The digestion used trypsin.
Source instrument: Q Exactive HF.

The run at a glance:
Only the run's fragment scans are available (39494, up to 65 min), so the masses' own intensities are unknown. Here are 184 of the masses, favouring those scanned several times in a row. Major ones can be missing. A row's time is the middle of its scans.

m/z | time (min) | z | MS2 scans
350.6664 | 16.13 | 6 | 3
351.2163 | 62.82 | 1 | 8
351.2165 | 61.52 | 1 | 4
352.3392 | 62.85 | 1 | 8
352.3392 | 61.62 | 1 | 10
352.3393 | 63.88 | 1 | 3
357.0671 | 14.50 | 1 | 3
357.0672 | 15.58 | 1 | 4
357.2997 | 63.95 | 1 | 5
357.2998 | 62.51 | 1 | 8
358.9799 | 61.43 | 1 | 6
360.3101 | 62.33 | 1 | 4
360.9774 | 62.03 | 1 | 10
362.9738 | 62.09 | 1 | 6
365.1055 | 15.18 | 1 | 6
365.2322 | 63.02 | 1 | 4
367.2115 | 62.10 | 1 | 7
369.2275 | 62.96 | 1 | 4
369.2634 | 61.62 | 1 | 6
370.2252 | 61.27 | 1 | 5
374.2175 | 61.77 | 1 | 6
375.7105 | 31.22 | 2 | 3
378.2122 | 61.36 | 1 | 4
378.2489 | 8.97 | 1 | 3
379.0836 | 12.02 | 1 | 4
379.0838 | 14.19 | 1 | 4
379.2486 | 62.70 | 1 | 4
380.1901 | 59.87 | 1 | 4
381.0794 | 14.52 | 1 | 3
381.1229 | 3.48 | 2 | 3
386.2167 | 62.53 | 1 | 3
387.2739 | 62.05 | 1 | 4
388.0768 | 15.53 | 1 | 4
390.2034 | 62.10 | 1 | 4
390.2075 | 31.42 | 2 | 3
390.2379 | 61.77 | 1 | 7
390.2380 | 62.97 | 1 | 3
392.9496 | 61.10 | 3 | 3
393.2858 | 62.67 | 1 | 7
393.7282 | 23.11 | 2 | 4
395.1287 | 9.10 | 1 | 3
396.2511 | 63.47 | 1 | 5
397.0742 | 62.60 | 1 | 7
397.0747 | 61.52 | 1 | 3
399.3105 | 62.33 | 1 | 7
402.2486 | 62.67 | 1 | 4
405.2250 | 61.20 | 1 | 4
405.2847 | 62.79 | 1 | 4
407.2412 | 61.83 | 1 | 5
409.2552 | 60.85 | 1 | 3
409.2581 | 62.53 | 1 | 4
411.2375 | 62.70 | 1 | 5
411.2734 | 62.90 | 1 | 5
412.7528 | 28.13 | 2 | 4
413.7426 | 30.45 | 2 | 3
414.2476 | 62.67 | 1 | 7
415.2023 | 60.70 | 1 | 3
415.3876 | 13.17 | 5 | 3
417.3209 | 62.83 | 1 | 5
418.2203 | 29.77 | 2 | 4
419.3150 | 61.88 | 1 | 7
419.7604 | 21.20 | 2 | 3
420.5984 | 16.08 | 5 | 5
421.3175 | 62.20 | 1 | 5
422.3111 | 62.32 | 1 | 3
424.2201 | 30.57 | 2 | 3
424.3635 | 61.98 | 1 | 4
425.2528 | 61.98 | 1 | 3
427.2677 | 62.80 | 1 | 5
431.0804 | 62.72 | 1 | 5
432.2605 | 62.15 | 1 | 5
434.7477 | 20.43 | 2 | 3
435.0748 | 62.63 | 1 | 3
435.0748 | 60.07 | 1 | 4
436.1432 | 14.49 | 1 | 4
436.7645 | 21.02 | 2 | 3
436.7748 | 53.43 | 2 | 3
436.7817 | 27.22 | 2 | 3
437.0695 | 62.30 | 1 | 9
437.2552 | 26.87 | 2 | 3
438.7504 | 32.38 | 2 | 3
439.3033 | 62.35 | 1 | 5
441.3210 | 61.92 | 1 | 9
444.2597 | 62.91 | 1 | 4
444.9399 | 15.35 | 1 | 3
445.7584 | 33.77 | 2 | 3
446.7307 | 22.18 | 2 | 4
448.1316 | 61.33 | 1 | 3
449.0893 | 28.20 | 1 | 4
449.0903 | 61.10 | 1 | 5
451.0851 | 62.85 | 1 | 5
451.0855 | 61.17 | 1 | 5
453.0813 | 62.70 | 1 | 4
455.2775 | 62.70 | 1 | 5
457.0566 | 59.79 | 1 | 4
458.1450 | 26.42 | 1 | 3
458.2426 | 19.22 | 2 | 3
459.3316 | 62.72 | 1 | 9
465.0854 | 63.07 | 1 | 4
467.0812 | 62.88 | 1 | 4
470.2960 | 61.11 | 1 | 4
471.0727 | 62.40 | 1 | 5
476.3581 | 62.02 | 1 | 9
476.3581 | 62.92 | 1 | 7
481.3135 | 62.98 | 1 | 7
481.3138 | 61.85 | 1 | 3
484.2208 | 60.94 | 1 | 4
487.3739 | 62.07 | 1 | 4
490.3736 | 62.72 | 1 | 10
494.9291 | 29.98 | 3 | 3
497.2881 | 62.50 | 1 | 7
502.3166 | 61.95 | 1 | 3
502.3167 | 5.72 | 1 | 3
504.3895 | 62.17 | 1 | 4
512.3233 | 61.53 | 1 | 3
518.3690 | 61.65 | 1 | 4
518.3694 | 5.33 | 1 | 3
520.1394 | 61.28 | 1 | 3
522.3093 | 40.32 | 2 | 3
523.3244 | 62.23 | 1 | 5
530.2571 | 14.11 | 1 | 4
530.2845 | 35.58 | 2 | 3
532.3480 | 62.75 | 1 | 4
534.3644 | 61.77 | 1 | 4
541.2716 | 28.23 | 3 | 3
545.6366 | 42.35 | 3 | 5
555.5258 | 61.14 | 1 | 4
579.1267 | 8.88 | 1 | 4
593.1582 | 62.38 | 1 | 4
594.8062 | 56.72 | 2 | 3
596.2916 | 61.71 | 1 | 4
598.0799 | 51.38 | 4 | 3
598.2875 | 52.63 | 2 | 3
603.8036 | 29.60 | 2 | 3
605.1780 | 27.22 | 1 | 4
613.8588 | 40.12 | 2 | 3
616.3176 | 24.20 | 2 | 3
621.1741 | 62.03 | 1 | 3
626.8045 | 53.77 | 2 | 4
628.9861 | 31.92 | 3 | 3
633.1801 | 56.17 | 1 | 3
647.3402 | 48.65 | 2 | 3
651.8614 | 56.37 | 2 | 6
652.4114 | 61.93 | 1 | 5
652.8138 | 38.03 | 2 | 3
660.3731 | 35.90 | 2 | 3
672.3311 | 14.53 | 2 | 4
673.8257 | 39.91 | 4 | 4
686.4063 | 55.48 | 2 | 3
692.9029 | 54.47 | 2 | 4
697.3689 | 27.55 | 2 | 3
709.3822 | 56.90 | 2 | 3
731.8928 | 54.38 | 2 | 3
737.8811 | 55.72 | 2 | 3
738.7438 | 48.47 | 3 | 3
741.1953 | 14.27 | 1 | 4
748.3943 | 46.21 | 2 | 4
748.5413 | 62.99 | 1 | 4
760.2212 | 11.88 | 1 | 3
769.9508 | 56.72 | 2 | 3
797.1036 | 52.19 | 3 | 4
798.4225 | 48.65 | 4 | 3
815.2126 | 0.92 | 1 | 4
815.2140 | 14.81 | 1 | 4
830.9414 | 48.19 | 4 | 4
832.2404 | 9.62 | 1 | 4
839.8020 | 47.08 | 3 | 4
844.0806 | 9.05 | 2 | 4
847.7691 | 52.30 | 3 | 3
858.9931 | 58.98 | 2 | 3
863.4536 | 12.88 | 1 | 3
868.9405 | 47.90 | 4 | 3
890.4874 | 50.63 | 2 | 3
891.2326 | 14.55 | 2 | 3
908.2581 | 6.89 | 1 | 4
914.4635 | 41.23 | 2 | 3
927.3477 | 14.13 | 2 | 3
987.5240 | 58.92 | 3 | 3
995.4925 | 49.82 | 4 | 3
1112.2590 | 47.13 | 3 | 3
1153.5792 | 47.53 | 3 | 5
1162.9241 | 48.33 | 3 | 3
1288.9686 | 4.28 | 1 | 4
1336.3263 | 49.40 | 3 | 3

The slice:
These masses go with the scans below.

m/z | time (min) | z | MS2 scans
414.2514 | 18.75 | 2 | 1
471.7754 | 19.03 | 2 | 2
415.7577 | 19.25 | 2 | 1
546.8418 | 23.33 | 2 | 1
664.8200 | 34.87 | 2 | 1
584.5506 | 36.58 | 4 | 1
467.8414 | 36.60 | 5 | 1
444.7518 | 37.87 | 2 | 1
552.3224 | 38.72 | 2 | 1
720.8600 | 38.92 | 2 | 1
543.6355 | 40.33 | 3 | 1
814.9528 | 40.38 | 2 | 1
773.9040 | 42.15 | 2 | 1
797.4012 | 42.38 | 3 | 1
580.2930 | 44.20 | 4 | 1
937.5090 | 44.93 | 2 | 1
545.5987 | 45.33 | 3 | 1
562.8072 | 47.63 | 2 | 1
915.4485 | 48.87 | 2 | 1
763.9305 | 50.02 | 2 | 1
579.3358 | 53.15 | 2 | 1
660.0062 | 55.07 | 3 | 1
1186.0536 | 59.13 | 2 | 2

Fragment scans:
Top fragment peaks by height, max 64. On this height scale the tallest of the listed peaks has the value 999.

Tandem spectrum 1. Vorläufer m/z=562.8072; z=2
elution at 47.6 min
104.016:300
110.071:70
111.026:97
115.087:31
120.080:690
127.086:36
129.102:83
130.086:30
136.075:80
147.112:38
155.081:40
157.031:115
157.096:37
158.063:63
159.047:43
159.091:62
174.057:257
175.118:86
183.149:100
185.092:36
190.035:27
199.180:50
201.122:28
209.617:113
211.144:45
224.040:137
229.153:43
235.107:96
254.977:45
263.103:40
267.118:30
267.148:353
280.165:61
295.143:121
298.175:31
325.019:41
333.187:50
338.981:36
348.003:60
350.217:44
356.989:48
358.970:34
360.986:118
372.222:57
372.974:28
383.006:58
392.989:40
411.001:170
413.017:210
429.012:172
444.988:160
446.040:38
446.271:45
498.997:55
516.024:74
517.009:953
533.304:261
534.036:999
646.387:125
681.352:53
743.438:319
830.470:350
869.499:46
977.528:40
Possible peptides:
  FFSPLSITGR	very strong
Annotated peaks: F immonium 120.08; a2 267.15; y8 830.47; y7 743.44; y5 533.30; y6 646.39; b2 295.14; y1 175.12; internal SPL-H2O 280.17; y7 2+ 372.22; y3 333.19; y4 446.27; internal SPL 298.18

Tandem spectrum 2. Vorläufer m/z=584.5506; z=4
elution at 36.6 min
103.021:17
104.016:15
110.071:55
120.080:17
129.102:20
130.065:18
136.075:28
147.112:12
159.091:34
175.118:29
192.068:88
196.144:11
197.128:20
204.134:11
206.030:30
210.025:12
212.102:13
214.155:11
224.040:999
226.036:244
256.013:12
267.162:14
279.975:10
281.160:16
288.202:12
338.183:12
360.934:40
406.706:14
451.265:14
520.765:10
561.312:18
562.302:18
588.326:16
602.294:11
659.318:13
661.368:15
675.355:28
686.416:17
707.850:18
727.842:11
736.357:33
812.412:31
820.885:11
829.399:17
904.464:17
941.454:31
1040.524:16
Possible peptides:
  QLLSHVWGPNYVEHSHYLR	very strong
Annotated peaks: H immonium 110.07; W immonium 159.09; y12 2+ 736.36; y7 941.45; y6 812.41; y1 175.12; Y immonium 136.08; y5 675.36; b5-NH3 562.30; b5-H2O 561.31; y11 2+ 707.85; y13 2+ 829.40; b8-NH3 904.46; b5-H2O 2+ 281.16; y8 1040.52; y4 588.33; b6-NH3 661.37; y3 451.27; y6 2+ 406.71; y10 2+ 659.32; y2 288.20; y5 2+ 338.18; a2 214.16; y13-NH3 2+ 820.89; y9 2+ 602.29; y12-NH3 2+ 727.84; y8 2+ 520.77

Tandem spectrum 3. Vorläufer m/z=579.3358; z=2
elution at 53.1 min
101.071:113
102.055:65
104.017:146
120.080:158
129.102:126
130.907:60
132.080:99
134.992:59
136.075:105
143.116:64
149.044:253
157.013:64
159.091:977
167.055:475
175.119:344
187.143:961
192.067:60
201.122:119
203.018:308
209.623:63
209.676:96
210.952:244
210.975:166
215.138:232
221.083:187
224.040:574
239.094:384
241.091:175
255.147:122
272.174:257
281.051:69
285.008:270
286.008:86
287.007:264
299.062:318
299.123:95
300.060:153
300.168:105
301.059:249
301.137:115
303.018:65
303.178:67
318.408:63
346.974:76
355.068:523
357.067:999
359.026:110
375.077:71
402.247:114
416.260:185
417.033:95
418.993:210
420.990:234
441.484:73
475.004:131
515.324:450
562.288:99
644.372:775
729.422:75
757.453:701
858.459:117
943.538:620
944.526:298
Possible peptides:
  TLWLEVLQR	very strong
Annotated peaks: W immonium 159.09; a2 187.14; y5 644.37; y6 757.45; y7 943.54; y4 515.32; y1 175.12; b2 215.14; y3 416.26; Q immonium 101.07; y2 303.18; E immonium 102.06

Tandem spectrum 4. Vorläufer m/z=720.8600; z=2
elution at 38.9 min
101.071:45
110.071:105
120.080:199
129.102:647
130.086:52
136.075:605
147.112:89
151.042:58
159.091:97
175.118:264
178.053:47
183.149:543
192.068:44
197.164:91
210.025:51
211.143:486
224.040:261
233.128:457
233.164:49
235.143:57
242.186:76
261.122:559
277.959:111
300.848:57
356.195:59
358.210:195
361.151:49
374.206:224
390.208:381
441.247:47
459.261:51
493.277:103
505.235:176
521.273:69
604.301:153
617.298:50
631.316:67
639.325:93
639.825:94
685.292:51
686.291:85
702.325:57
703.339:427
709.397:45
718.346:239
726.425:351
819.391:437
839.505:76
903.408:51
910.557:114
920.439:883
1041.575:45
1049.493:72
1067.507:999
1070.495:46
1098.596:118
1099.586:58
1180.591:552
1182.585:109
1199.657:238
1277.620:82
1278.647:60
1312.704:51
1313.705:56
Possible peptides:
  YPLFTTNVDNTR	very strong
Annotated peaks: y9 1067.51; y8 920.44; Y immonium 136.08; b2 261.12; y10 1180.59; internal PL-CO 183.15; internal PL 211.14; a2 233.13; y7 819.39; y3 390.21; y1 175.12; y6 718.35; b3 374.21; F immonium 120.08; internal PLF 358.21; y4 505.24; y5 604.30; a4 493.28; y11 2+ M+1 639.83; y11 2+ 639.33; y9-H2O 1049.49; b4 521.27; b3-H2O 356.20; y8-NH3 903.41; internal PLFT 459.26

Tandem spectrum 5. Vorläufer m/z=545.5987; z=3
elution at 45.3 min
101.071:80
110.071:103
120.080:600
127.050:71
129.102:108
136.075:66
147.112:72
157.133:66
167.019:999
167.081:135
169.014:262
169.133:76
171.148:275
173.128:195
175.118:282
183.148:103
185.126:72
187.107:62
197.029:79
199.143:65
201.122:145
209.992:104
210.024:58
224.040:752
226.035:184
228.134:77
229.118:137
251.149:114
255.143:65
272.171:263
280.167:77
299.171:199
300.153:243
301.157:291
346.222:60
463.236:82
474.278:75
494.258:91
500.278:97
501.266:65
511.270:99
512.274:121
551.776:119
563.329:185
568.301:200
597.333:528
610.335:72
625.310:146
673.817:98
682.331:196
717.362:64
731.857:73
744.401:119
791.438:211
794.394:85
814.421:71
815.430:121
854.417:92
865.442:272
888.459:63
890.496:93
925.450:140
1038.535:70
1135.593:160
Possible peptides:
  GDVNFDELADDLRR	very strong
Annotated peaks: F immonium 120.08; y1 175.12; y11 2+ 682.33; y10 2+ 625.31; y9 2+ 551.78; y11-NH3 2+ 673.82; y8 2+ 494.26; y4 2+ 280.17

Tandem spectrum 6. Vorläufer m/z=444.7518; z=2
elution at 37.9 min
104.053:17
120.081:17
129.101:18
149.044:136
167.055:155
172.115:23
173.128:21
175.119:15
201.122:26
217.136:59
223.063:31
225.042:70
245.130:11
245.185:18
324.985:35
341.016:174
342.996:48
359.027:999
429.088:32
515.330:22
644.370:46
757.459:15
Possible peptides:
  MLEILNR	strong
Annotated peaks: a2 217.14; y5 644.37; y4 515.33; M immonium 104.05; y1 175.12; y6 757.46; b2 245.13

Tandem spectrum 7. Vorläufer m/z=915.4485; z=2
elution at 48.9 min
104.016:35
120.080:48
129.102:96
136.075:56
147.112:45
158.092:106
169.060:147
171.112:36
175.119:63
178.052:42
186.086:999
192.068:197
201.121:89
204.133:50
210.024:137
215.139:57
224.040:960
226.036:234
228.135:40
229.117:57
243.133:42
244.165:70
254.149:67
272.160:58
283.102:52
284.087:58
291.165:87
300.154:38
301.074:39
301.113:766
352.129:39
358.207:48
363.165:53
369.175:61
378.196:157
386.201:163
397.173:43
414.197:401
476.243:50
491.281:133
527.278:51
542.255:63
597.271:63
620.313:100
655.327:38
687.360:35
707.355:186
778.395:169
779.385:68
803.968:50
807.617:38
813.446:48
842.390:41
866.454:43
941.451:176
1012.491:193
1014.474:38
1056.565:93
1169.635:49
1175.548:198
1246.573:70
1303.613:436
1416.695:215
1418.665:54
Possible peptides:
  NADIIGAYAYASELSSGK	very strong
Annotated peaks: b2 186.09; b3 301.11; y13 1303.61; b4 414.20; y14 1416.70; y11 1175.55; y10 1012.49; y7 707.36; y9 941.45; y8 778.40; a4 386.20; y4 378.20; b2-NH3 169.06; y5 491.28; a2 158.09; y1-H2O 129.10; internal LS 201.12; y3 291.17; b3-NH3 284.09; internal EL-CO 215.14; internal DI 229.12; Y immonium 136.08; internal GAYA 363.17; b3-H2O 283.10; b5 527.28; y2 204.13; y1 147.11; b4-NH3 397.17; internal EL 243.13; internal ADI 300.15; internal IG 171.11

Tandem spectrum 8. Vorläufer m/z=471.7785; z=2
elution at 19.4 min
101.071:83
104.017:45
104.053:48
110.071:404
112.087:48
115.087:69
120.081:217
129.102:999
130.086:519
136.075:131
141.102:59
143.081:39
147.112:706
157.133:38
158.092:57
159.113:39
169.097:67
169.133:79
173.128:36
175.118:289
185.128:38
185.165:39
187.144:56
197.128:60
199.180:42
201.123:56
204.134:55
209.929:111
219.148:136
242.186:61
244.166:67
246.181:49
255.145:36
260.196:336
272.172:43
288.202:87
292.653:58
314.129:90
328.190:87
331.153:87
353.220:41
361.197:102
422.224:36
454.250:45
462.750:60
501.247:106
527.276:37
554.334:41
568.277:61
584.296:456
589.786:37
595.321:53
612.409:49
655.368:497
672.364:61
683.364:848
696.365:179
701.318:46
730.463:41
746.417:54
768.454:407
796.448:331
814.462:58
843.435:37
Possible peptides:
  C[+71.0371]RPVGVLK	strong
Annotated peaks: y1-H2O 129.10; b6 683.36; y1 147.11; y1-NH3 130.09; a6 655.37; b5 584.30; a7 768.45; y2 260.20; b7 796.45; b2-NH3 314.13; b2 331.15; y2-H2O 242.19; b5 2+ 292.65; y6 612.41; R-NH3 immonium 112.09; internal PVGV 353.22; b4 527.28

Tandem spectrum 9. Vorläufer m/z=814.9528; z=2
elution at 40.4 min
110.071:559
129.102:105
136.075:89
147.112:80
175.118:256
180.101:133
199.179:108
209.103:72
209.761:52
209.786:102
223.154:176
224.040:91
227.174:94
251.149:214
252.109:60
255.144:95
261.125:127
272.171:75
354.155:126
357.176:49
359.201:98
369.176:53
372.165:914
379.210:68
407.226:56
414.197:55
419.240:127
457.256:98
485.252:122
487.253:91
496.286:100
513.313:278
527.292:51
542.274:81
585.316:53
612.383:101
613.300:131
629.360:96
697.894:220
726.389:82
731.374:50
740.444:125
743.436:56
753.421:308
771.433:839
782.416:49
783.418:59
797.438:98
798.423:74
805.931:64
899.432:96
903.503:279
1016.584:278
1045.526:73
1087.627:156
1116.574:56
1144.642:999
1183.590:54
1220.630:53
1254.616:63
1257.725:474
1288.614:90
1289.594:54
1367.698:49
Possible peptides:
  YAHLGALYQVPAGLR	very strong
Annotated peaks: y11 1144.64; b3 372.17; H immonium 110.07; y12 1257.73; y8 903.50; y9 1016.58; y5 513.31; y1 175.12; y13 2+ 697.89; internal HL 251.15; internal HL-CO 223.15; y10 1087.63; b6 613.30; b3-H2O 354.16; y7 740.44; b4 485.25; y6 612.38; y5-NH3 496.29; a4 457.26; y12 2+ 629.36; Y immonium 136.08; b7 726.39; b5 542.27; internal AH 209.10; internal AHLG 379.21; p-H2O 2+ 805.93; b10 1116.57; a6 585.32
Probably co-isolated: LM(ox)LANGLHEVDFPR/2 at m/z 814.42, with b2 261.13; y2 272.17; y3 419.24; y7 899.43; y11 1254.62; y12 1367.70

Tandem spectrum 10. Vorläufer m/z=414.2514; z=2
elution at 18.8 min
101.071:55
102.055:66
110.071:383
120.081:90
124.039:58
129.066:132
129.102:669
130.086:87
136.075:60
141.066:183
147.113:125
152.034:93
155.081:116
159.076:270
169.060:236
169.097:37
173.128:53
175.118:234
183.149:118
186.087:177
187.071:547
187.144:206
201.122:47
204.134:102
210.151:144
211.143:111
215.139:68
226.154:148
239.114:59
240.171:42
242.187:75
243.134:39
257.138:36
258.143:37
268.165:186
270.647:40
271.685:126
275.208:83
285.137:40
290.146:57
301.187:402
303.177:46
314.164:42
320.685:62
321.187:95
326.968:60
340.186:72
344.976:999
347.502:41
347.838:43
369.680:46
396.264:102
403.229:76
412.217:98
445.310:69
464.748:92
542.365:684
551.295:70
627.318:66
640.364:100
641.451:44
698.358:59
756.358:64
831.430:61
Possible peptides:
  GEVPGLKK	strong
Annotated peaks: y5 542.37; y1-H2O 129.10; b2 187.07; a2 159.08; b2-H2O 169.06; internal PGL 268.17; y5 2+ 271.69; y1 147.11; y1-NH3 130.09; y2 275.21; y4 445.31; E immonium 102.06; a3 258.14

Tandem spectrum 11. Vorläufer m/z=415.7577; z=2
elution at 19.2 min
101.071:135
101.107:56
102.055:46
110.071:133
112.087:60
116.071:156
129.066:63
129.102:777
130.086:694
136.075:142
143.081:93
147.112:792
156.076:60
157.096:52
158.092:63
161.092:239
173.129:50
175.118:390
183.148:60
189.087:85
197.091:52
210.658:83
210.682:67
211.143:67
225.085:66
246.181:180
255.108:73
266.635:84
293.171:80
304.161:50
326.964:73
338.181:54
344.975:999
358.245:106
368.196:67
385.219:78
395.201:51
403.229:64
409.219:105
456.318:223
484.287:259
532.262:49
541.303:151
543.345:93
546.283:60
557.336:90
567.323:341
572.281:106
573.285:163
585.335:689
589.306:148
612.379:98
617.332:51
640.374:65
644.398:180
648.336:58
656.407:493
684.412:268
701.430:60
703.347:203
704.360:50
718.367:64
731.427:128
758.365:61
Possible peptides:
  DRLVTVK	strong
Annotated peaks: y1 147.11; y1-H2O 129.10; y1-NH3 130.09; b5 585.34; b5-H2O 567.32; b4 484.29; y2 246.18; y6 2+ 358.25; a5 557.34; b5 2+ 293.17; b3 385.22; b2-NH3 255.11; b3-NH3 368.20; R-NH3 immonium 112.09; K immonium 101.11
Probably co-isolated: TSTSPIVK/2 at m/z 416.74, with b2 189.09; y4 456.32; y5 543.35; y6 644.40; y7 731.43

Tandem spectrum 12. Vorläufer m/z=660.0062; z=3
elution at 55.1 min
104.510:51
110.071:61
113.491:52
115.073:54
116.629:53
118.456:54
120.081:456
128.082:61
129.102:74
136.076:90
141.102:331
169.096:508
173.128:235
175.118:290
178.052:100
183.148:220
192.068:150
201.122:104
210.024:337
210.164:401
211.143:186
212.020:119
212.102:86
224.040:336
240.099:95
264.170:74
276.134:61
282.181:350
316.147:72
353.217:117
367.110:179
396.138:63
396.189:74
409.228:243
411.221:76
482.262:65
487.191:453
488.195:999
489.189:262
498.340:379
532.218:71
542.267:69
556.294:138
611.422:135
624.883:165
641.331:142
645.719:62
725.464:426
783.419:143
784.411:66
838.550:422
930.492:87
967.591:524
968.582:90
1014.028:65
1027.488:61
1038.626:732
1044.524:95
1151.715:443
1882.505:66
Possible peptides:
  QQVGFVFQNFNLFPHR	strong
Annotated peaks: F immonium 120.08; y1 175.12; y3 409.23; y6 783.42; b6-H2O 641.33; y4 556.29; b2-NH3 240.10; y8 1044.52; y7 930.49; b4-NH3 396.19; b5-H2O 542.27; H immonium 110.07; y8-NH3 1027.49
Probably co-isolated: APLAELNLPLLR/2 at m/z 660.41, with b2 169.10; b3 282.18; b4 353.22; y5 611.42; y6 725.46; y7 838.55; y8 967.59; y9 1038.63

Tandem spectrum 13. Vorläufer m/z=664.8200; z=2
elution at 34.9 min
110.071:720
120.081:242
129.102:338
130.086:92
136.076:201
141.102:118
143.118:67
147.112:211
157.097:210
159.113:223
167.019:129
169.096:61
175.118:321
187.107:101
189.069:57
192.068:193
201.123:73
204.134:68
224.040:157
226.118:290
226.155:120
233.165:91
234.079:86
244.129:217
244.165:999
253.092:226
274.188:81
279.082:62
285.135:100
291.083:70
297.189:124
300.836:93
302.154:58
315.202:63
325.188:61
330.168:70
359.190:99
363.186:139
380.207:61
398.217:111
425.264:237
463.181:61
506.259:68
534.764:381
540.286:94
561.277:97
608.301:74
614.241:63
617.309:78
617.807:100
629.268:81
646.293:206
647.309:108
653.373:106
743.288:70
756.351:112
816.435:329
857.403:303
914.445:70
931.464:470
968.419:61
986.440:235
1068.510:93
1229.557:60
Possible peptides:
  VGSVETSYFDPK	very strong
Annotated peaks: y2 244.17; a2 129.10; y7 857.40; b3-H2O 226.12; F immonium 120.08; y8 986.44; b3 244.13; y1 147.11; b2 157.10; Y immonium 136.08; y2-H2O 226.16; y6 756.35; y3 359.19; y1-NH3 130.09; y4 506.26; b4-H2O 325.19; y8-H2O 968.42; y11 1229.56

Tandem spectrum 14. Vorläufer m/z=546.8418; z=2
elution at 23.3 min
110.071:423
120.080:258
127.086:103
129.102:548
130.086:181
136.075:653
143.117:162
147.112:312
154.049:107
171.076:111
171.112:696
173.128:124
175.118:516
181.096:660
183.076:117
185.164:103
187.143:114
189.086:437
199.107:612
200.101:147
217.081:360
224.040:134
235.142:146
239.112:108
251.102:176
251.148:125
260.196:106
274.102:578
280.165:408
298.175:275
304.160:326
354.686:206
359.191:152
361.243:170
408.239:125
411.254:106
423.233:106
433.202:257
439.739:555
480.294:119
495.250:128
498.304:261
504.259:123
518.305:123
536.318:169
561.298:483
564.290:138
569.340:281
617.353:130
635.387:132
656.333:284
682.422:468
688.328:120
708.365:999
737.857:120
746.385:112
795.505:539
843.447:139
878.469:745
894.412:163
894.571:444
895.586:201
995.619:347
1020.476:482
Possible peptides:
  PTVILAHTIK	very strong
Annotated peaks: a2 171.11; b2-H2O 181.10; b2 199.11; y1-H2O 129.10; y7 795.51; y6 682.42; y8 894.57; H immonium 110.07; b3-H2O 280.17; y9 995.62; y1 147.11; y5 569.34; b3 298.18; y4 498.30; y1-NH3 130.09; y3 361.24; b8-H2O 2+ 408.24; y4-H2O 480.29; b4 411.25; internal LAHT 423.23; y2 260.20

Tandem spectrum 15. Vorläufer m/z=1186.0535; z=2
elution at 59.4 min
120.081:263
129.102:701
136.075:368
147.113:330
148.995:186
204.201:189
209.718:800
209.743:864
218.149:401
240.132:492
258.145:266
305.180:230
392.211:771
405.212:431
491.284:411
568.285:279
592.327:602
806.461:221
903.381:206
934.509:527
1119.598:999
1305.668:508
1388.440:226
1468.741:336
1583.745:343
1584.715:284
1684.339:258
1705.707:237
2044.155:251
Possible peptides: unknown

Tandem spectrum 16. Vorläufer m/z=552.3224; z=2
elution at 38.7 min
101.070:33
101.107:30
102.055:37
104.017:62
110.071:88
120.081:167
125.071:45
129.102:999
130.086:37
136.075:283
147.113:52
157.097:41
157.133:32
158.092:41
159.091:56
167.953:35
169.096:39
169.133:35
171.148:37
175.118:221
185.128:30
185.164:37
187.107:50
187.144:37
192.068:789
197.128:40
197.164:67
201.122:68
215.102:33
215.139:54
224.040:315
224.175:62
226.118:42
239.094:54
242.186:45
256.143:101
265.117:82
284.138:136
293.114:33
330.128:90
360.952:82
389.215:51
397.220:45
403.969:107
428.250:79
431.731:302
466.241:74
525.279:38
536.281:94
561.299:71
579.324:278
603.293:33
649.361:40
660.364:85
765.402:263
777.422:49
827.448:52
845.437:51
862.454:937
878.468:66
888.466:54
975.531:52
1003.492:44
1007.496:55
Possible peptides:
  KLPWLQYR	very strong
Annotated peaks: y6 862.45; y6 2+ 431.73; Y immonium 136.08; y4 579.32; y5 765.40; y1 175.12; y3 466.24; b2-H2O 224.18; W immonium 159.09; y7 975.53; internal LPW 397.22; b2 242.19; y1-NH3 158.09; internal PWLQ 525.28; Q immonium 101.07; a1 101.11
Probably co-isolated: YEIDKETGALFVDR/3 at m/z 552.61, with b2 293.11; y3 389.22; y4 536.28; y5 649.36; y7 777.42; y8 878.47

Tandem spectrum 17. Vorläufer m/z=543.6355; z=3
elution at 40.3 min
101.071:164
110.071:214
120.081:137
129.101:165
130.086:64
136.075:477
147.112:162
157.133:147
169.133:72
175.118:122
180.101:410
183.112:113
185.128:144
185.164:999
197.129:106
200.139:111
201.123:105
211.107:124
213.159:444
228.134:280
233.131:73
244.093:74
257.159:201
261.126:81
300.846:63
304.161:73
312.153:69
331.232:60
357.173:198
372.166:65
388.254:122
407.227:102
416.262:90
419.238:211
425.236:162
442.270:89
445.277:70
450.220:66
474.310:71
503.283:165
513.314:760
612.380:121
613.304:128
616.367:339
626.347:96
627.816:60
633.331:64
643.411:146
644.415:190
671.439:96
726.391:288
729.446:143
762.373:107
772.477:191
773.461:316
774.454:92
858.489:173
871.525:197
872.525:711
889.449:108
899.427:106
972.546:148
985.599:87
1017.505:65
The same neutral mass as scan 9, in a different charge state and at about the same time. Shared peaks include that scan's b3, b6, b7, y1, y5 and y6.
Possible peptides:
  YAHLGALYQVPAGLR	very strong
Annotated peaks: y5 513.31; Y immonium 136.08; b7 726.39; H immonium 110.07; y5 2+ 257.16; Q immonium 101.07; b6 613.30; y1 175.12; y6 612.38; b8 889.45; y4 416.26; b9 1017.51; b3 372.17
Probably co-isolated: LM(ox)LANGLHEVDFPR/3 at m/z 543.28, with b2 261.13; y3 419.24; y5 633.33; y6 762.37; y7 899.43

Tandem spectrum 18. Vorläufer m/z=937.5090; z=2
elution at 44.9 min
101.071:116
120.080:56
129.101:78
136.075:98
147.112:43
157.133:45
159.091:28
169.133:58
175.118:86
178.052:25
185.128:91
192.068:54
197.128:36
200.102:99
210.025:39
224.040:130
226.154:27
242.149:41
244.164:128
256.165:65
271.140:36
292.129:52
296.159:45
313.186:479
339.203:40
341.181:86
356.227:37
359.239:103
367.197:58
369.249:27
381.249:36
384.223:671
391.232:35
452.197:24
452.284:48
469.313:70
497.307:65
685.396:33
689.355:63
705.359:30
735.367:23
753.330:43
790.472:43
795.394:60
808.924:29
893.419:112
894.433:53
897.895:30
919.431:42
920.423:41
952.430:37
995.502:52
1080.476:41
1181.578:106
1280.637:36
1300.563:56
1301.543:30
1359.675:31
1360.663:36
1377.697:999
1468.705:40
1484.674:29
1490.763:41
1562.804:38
Possible peptides:
  ALQAIPVGETVSYADIAR	very strong
Annotated peaks: y13 1377.70; b4 384.22; b3 313.19; Q immonium 101.07; y11 1181.58; y3 359.24; internal QA 200.10; Y immonium 136.08; b2 185.13; y1 175.12; a5 469.31; b5 497.31; y13 2+ 689.36; y7 795.39; internal PV-CO 169.13; b4-NH3 367.20; b3-NH3 296.16; a2 157.13; internal LQ 242.15; a4 356.23; internal PV 197.13; y12 1280.64; y13-NH3 1360.66; internal AIPV 381.25; y13-H2O 1359.68

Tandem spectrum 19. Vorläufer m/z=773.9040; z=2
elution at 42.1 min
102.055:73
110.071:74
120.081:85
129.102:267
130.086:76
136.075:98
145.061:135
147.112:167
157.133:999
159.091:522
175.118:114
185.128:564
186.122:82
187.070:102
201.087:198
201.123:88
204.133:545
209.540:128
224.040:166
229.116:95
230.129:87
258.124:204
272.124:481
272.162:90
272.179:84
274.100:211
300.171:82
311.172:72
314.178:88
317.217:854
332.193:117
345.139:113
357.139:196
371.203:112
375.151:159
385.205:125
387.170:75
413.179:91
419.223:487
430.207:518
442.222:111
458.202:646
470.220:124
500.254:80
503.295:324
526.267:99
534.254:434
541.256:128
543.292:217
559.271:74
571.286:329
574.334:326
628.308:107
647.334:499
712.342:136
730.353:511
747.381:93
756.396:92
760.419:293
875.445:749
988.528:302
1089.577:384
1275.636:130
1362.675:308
Possible peptides:
  ALSGETIDILDSQGK	very strong
Annotated peaks: a2 157.13; y8 875.45; b2 185.13; y2 204.13; y6 647.33; y4 419.22; y5 534.25; y10 1089.58; y13 1362.68; y9 988.53; y7 760.42; y1-H2O 129.10; y1 147.11; internal SGET 375.15; internal SG 145.06; y12 1275.64; b6-H2O 541.26; y3 332.19; internal GE 187.07; internal ID 229.12; b3 272.16; internal LS 201.12; y2-H2O 186.12; y1-NH3 130.09; b6 559.27; E immonium 102.06; b4-H2O 311.17

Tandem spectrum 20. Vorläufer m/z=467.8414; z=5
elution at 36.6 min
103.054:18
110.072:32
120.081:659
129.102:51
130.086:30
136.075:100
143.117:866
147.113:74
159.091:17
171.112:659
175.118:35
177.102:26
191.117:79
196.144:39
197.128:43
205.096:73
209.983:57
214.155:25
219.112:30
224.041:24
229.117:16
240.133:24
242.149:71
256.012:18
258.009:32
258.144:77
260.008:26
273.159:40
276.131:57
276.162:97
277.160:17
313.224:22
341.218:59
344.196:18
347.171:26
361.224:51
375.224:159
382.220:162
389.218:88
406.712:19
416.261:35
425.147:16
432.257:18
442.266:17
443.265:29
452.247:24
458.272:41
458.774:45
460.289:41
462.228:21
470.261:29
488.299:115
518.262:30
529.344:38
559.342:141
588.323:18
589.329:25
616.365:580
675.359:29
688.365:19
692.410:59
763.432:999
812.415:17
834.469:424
Same neutral mass as scan 2, in a different charge state and at about the same time. Shared peaks include scan 2's y1, y4, y5, y6 and y6 2+.
Possible peptides:
  QLLSHVWGPNYVEHSHYLR	strong
Annotated peaks: Y immonium 136.08; b2 242.15; y1 175.12; H immonium 110.07; y5 675.36; a2 214.16; b8-H2O 2+ 452.25; y7-H2O 2+ 462.23; y6 2+ 406.71; y4 588.32; y6 812.42; W immonium 159.09; b4 442.27
Probably co-isolated: VAFGALVEK/2 at m/z 467.28, with y1 147.11; b2 171.11; y3 375.22; y5 559.34; y6 616.37; y7 763.43; y8 834.47

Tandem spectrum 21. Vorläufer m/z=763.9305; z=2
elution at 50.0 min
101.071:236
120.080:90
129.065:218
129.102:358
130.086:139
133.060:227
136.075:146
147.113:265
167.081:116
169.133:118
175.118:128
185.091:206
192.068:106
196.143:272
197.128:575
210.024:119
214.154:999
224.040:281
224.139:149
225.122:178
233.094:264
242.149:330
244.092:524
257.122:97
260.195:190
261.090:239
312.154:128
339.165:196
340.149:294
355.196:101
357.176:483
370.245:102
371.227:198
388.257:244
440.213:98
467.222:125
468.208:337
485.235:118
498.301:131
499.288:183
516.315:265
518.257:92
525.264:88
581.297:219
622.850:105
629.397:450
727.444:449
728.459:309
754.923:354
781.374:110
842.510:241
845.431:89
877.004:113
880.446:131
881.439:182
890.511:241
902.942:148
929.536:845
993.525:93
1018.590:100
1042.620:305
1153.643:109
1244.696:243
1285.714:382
Possible peptides:
  QIDQLSNVLQQLK	very strong
Annotated peaks: a2 214.15; y8 929.54; internal DQ 244.09; b3 357.18; y5 629.40; y11 1285.71; y1-H2O 129.10; p-H2O 2+ 754.92; b4-NH3 468.21; b2 242.15; y6 728.46; y9 1042.62; b3-NH3 340.15; y1 147.11; y4 516.32; y3 388.26; y7 842.51; a1 101.07; b5-NH3 581.30; y3-NH3 371.23; b3-H2O 339.17; y2 260.20; y4-NH3 499.29; b8-NH3 881.44; b2-NH3 225.12; b2-H2O 224.14; y1-NH3 130.09; y4-H2O 498.30; b8-H2O 880.45; b4-H2O 467.22; b4 485.24; b7-H2O 781.37; y10-NH3 1153.64; y3-H2O 370.25; internal QQ 257.12; b9-H2O 993.53

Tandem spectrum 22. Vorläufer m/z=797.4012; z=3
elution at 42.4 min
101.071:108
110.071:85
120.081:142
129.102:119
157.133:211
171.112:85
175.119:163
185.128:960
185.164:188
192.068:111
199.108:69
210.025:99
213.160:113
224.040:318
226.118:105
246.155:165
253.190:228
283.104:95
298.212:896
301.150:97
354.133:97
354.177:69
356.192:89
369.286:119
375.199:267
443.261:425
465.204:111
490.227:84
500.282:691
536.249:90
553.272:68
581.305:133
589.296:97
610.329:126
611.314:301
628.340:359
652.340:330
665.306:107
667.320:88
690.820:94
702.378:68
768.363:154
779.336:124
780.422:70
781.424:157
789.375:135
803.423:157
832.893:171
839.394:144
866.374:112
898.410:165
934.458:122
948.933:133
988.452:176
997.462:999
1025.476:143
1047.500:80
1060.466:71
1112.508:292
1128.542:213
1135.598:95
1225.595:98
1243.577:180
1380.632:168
Possible peptides:
  IALVPTMGNLHDGHMTLVDEAR	very strong
Annotated peaks: y18 2+ 997.46; b2 185.13; b3 298.21; y3 375.20; y10 1128.54; a2 157.13; internal LV-CO 185.16; y11 1243.58; y18-H2O 2+ 988.45; y15 2+ 832.89; y12 1380.63; y16 2+ 898.41; y2 246.16; y1 175.12; y7 803.42; y17 2+ 948.93; y8 934.46; internal LV 213.16; y5 589.30; y12 2+ 690.82; H immonium 110.07; internal PT-CO 171.11; y4 490.23; internal PT 199.11; y6 702.38

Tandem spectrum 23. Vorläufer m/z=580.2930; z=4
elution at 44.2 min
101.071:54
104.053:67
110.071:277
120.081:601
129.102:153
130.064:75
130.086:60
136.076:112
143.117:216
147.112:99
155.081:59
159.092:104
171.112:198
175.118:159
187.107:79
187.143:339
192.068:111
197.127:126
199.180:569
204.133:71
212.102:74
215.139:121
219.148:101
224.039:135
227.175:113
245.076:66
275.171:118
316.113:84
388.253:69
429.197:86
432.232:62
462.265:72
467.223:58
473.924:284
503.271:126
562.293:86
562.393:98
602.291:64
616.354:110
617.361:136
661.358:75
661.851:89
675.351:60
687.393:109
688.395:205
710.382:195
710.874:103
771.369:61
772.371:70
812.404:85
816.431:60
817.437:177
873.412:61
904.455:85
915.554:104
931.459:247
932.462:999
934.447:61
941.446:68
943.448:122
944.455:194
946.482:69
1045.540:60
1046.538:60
Relative to scan 20, the neutral mass is about 17.03 Da lighter. The peaks in common include scan 20's y1, y5 and y6.
Possible peptides:
  (pyro)-QLLSHVWGPNYVEHSHYLR	very strong
Annotated peaks: H immonium 110.07; y1 175.12; a2 197.13; Y immonium 136.08; W immonium 159.09; b5 562.29; b8 904.46; y6 812.40; b6 661.36; y7 941.45; y9 2+ 602.29; b16 2+ 934.45; y5 675.35; Q immonium 101.07

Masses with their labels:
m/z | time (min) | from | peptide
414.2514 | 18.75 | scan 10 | GEVPGLKK
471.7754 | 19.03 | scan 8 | C[+71.0371]RPVGVLK
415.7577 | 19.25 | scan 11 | DRLVTVK
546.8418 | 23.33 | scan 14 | PTVILAHTIK
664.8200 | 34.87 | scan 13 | VGSVETSYFDPK
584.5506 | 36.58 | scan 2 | QLLSHVWGPNYVEHSHYLR
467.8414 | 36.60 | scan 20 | QLLSHVWGPNYVEHSHYLR
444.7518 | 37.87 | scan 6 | MLEILNR
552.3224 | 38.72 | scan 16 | KLPWLQYR
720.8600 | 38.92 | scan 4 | YPLFTTNVDNTR
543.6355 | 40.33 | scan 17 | YAHLGALYQVPAGLR
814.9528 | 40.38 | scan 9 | YAHLGALYQVPAGLR
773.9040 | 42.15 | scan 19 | ALSGETIDILDSQGK
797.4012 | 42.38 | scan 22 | IALVPTMGNLHDGHMTLVDEAR
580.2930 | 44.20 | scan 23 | (pyro)-QLLSHVWGPNYVEHSHYLR
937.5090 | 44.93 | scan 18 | ALQAIPVGETVSYADIAR
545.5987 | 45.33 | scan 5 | GDVNFDELADDLRR
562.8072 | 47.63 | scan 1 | FFSPLSITGR
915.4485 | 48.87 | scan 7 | NADIIGAYAYASELSSGK
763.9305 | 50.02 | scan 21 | QIDQLSNVLQQLK
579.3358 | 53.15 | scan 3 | TLWLEVLQR
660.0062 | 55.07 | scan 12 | QQVGFVFQNFNLFPHR
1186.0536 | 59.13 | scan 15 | unassigned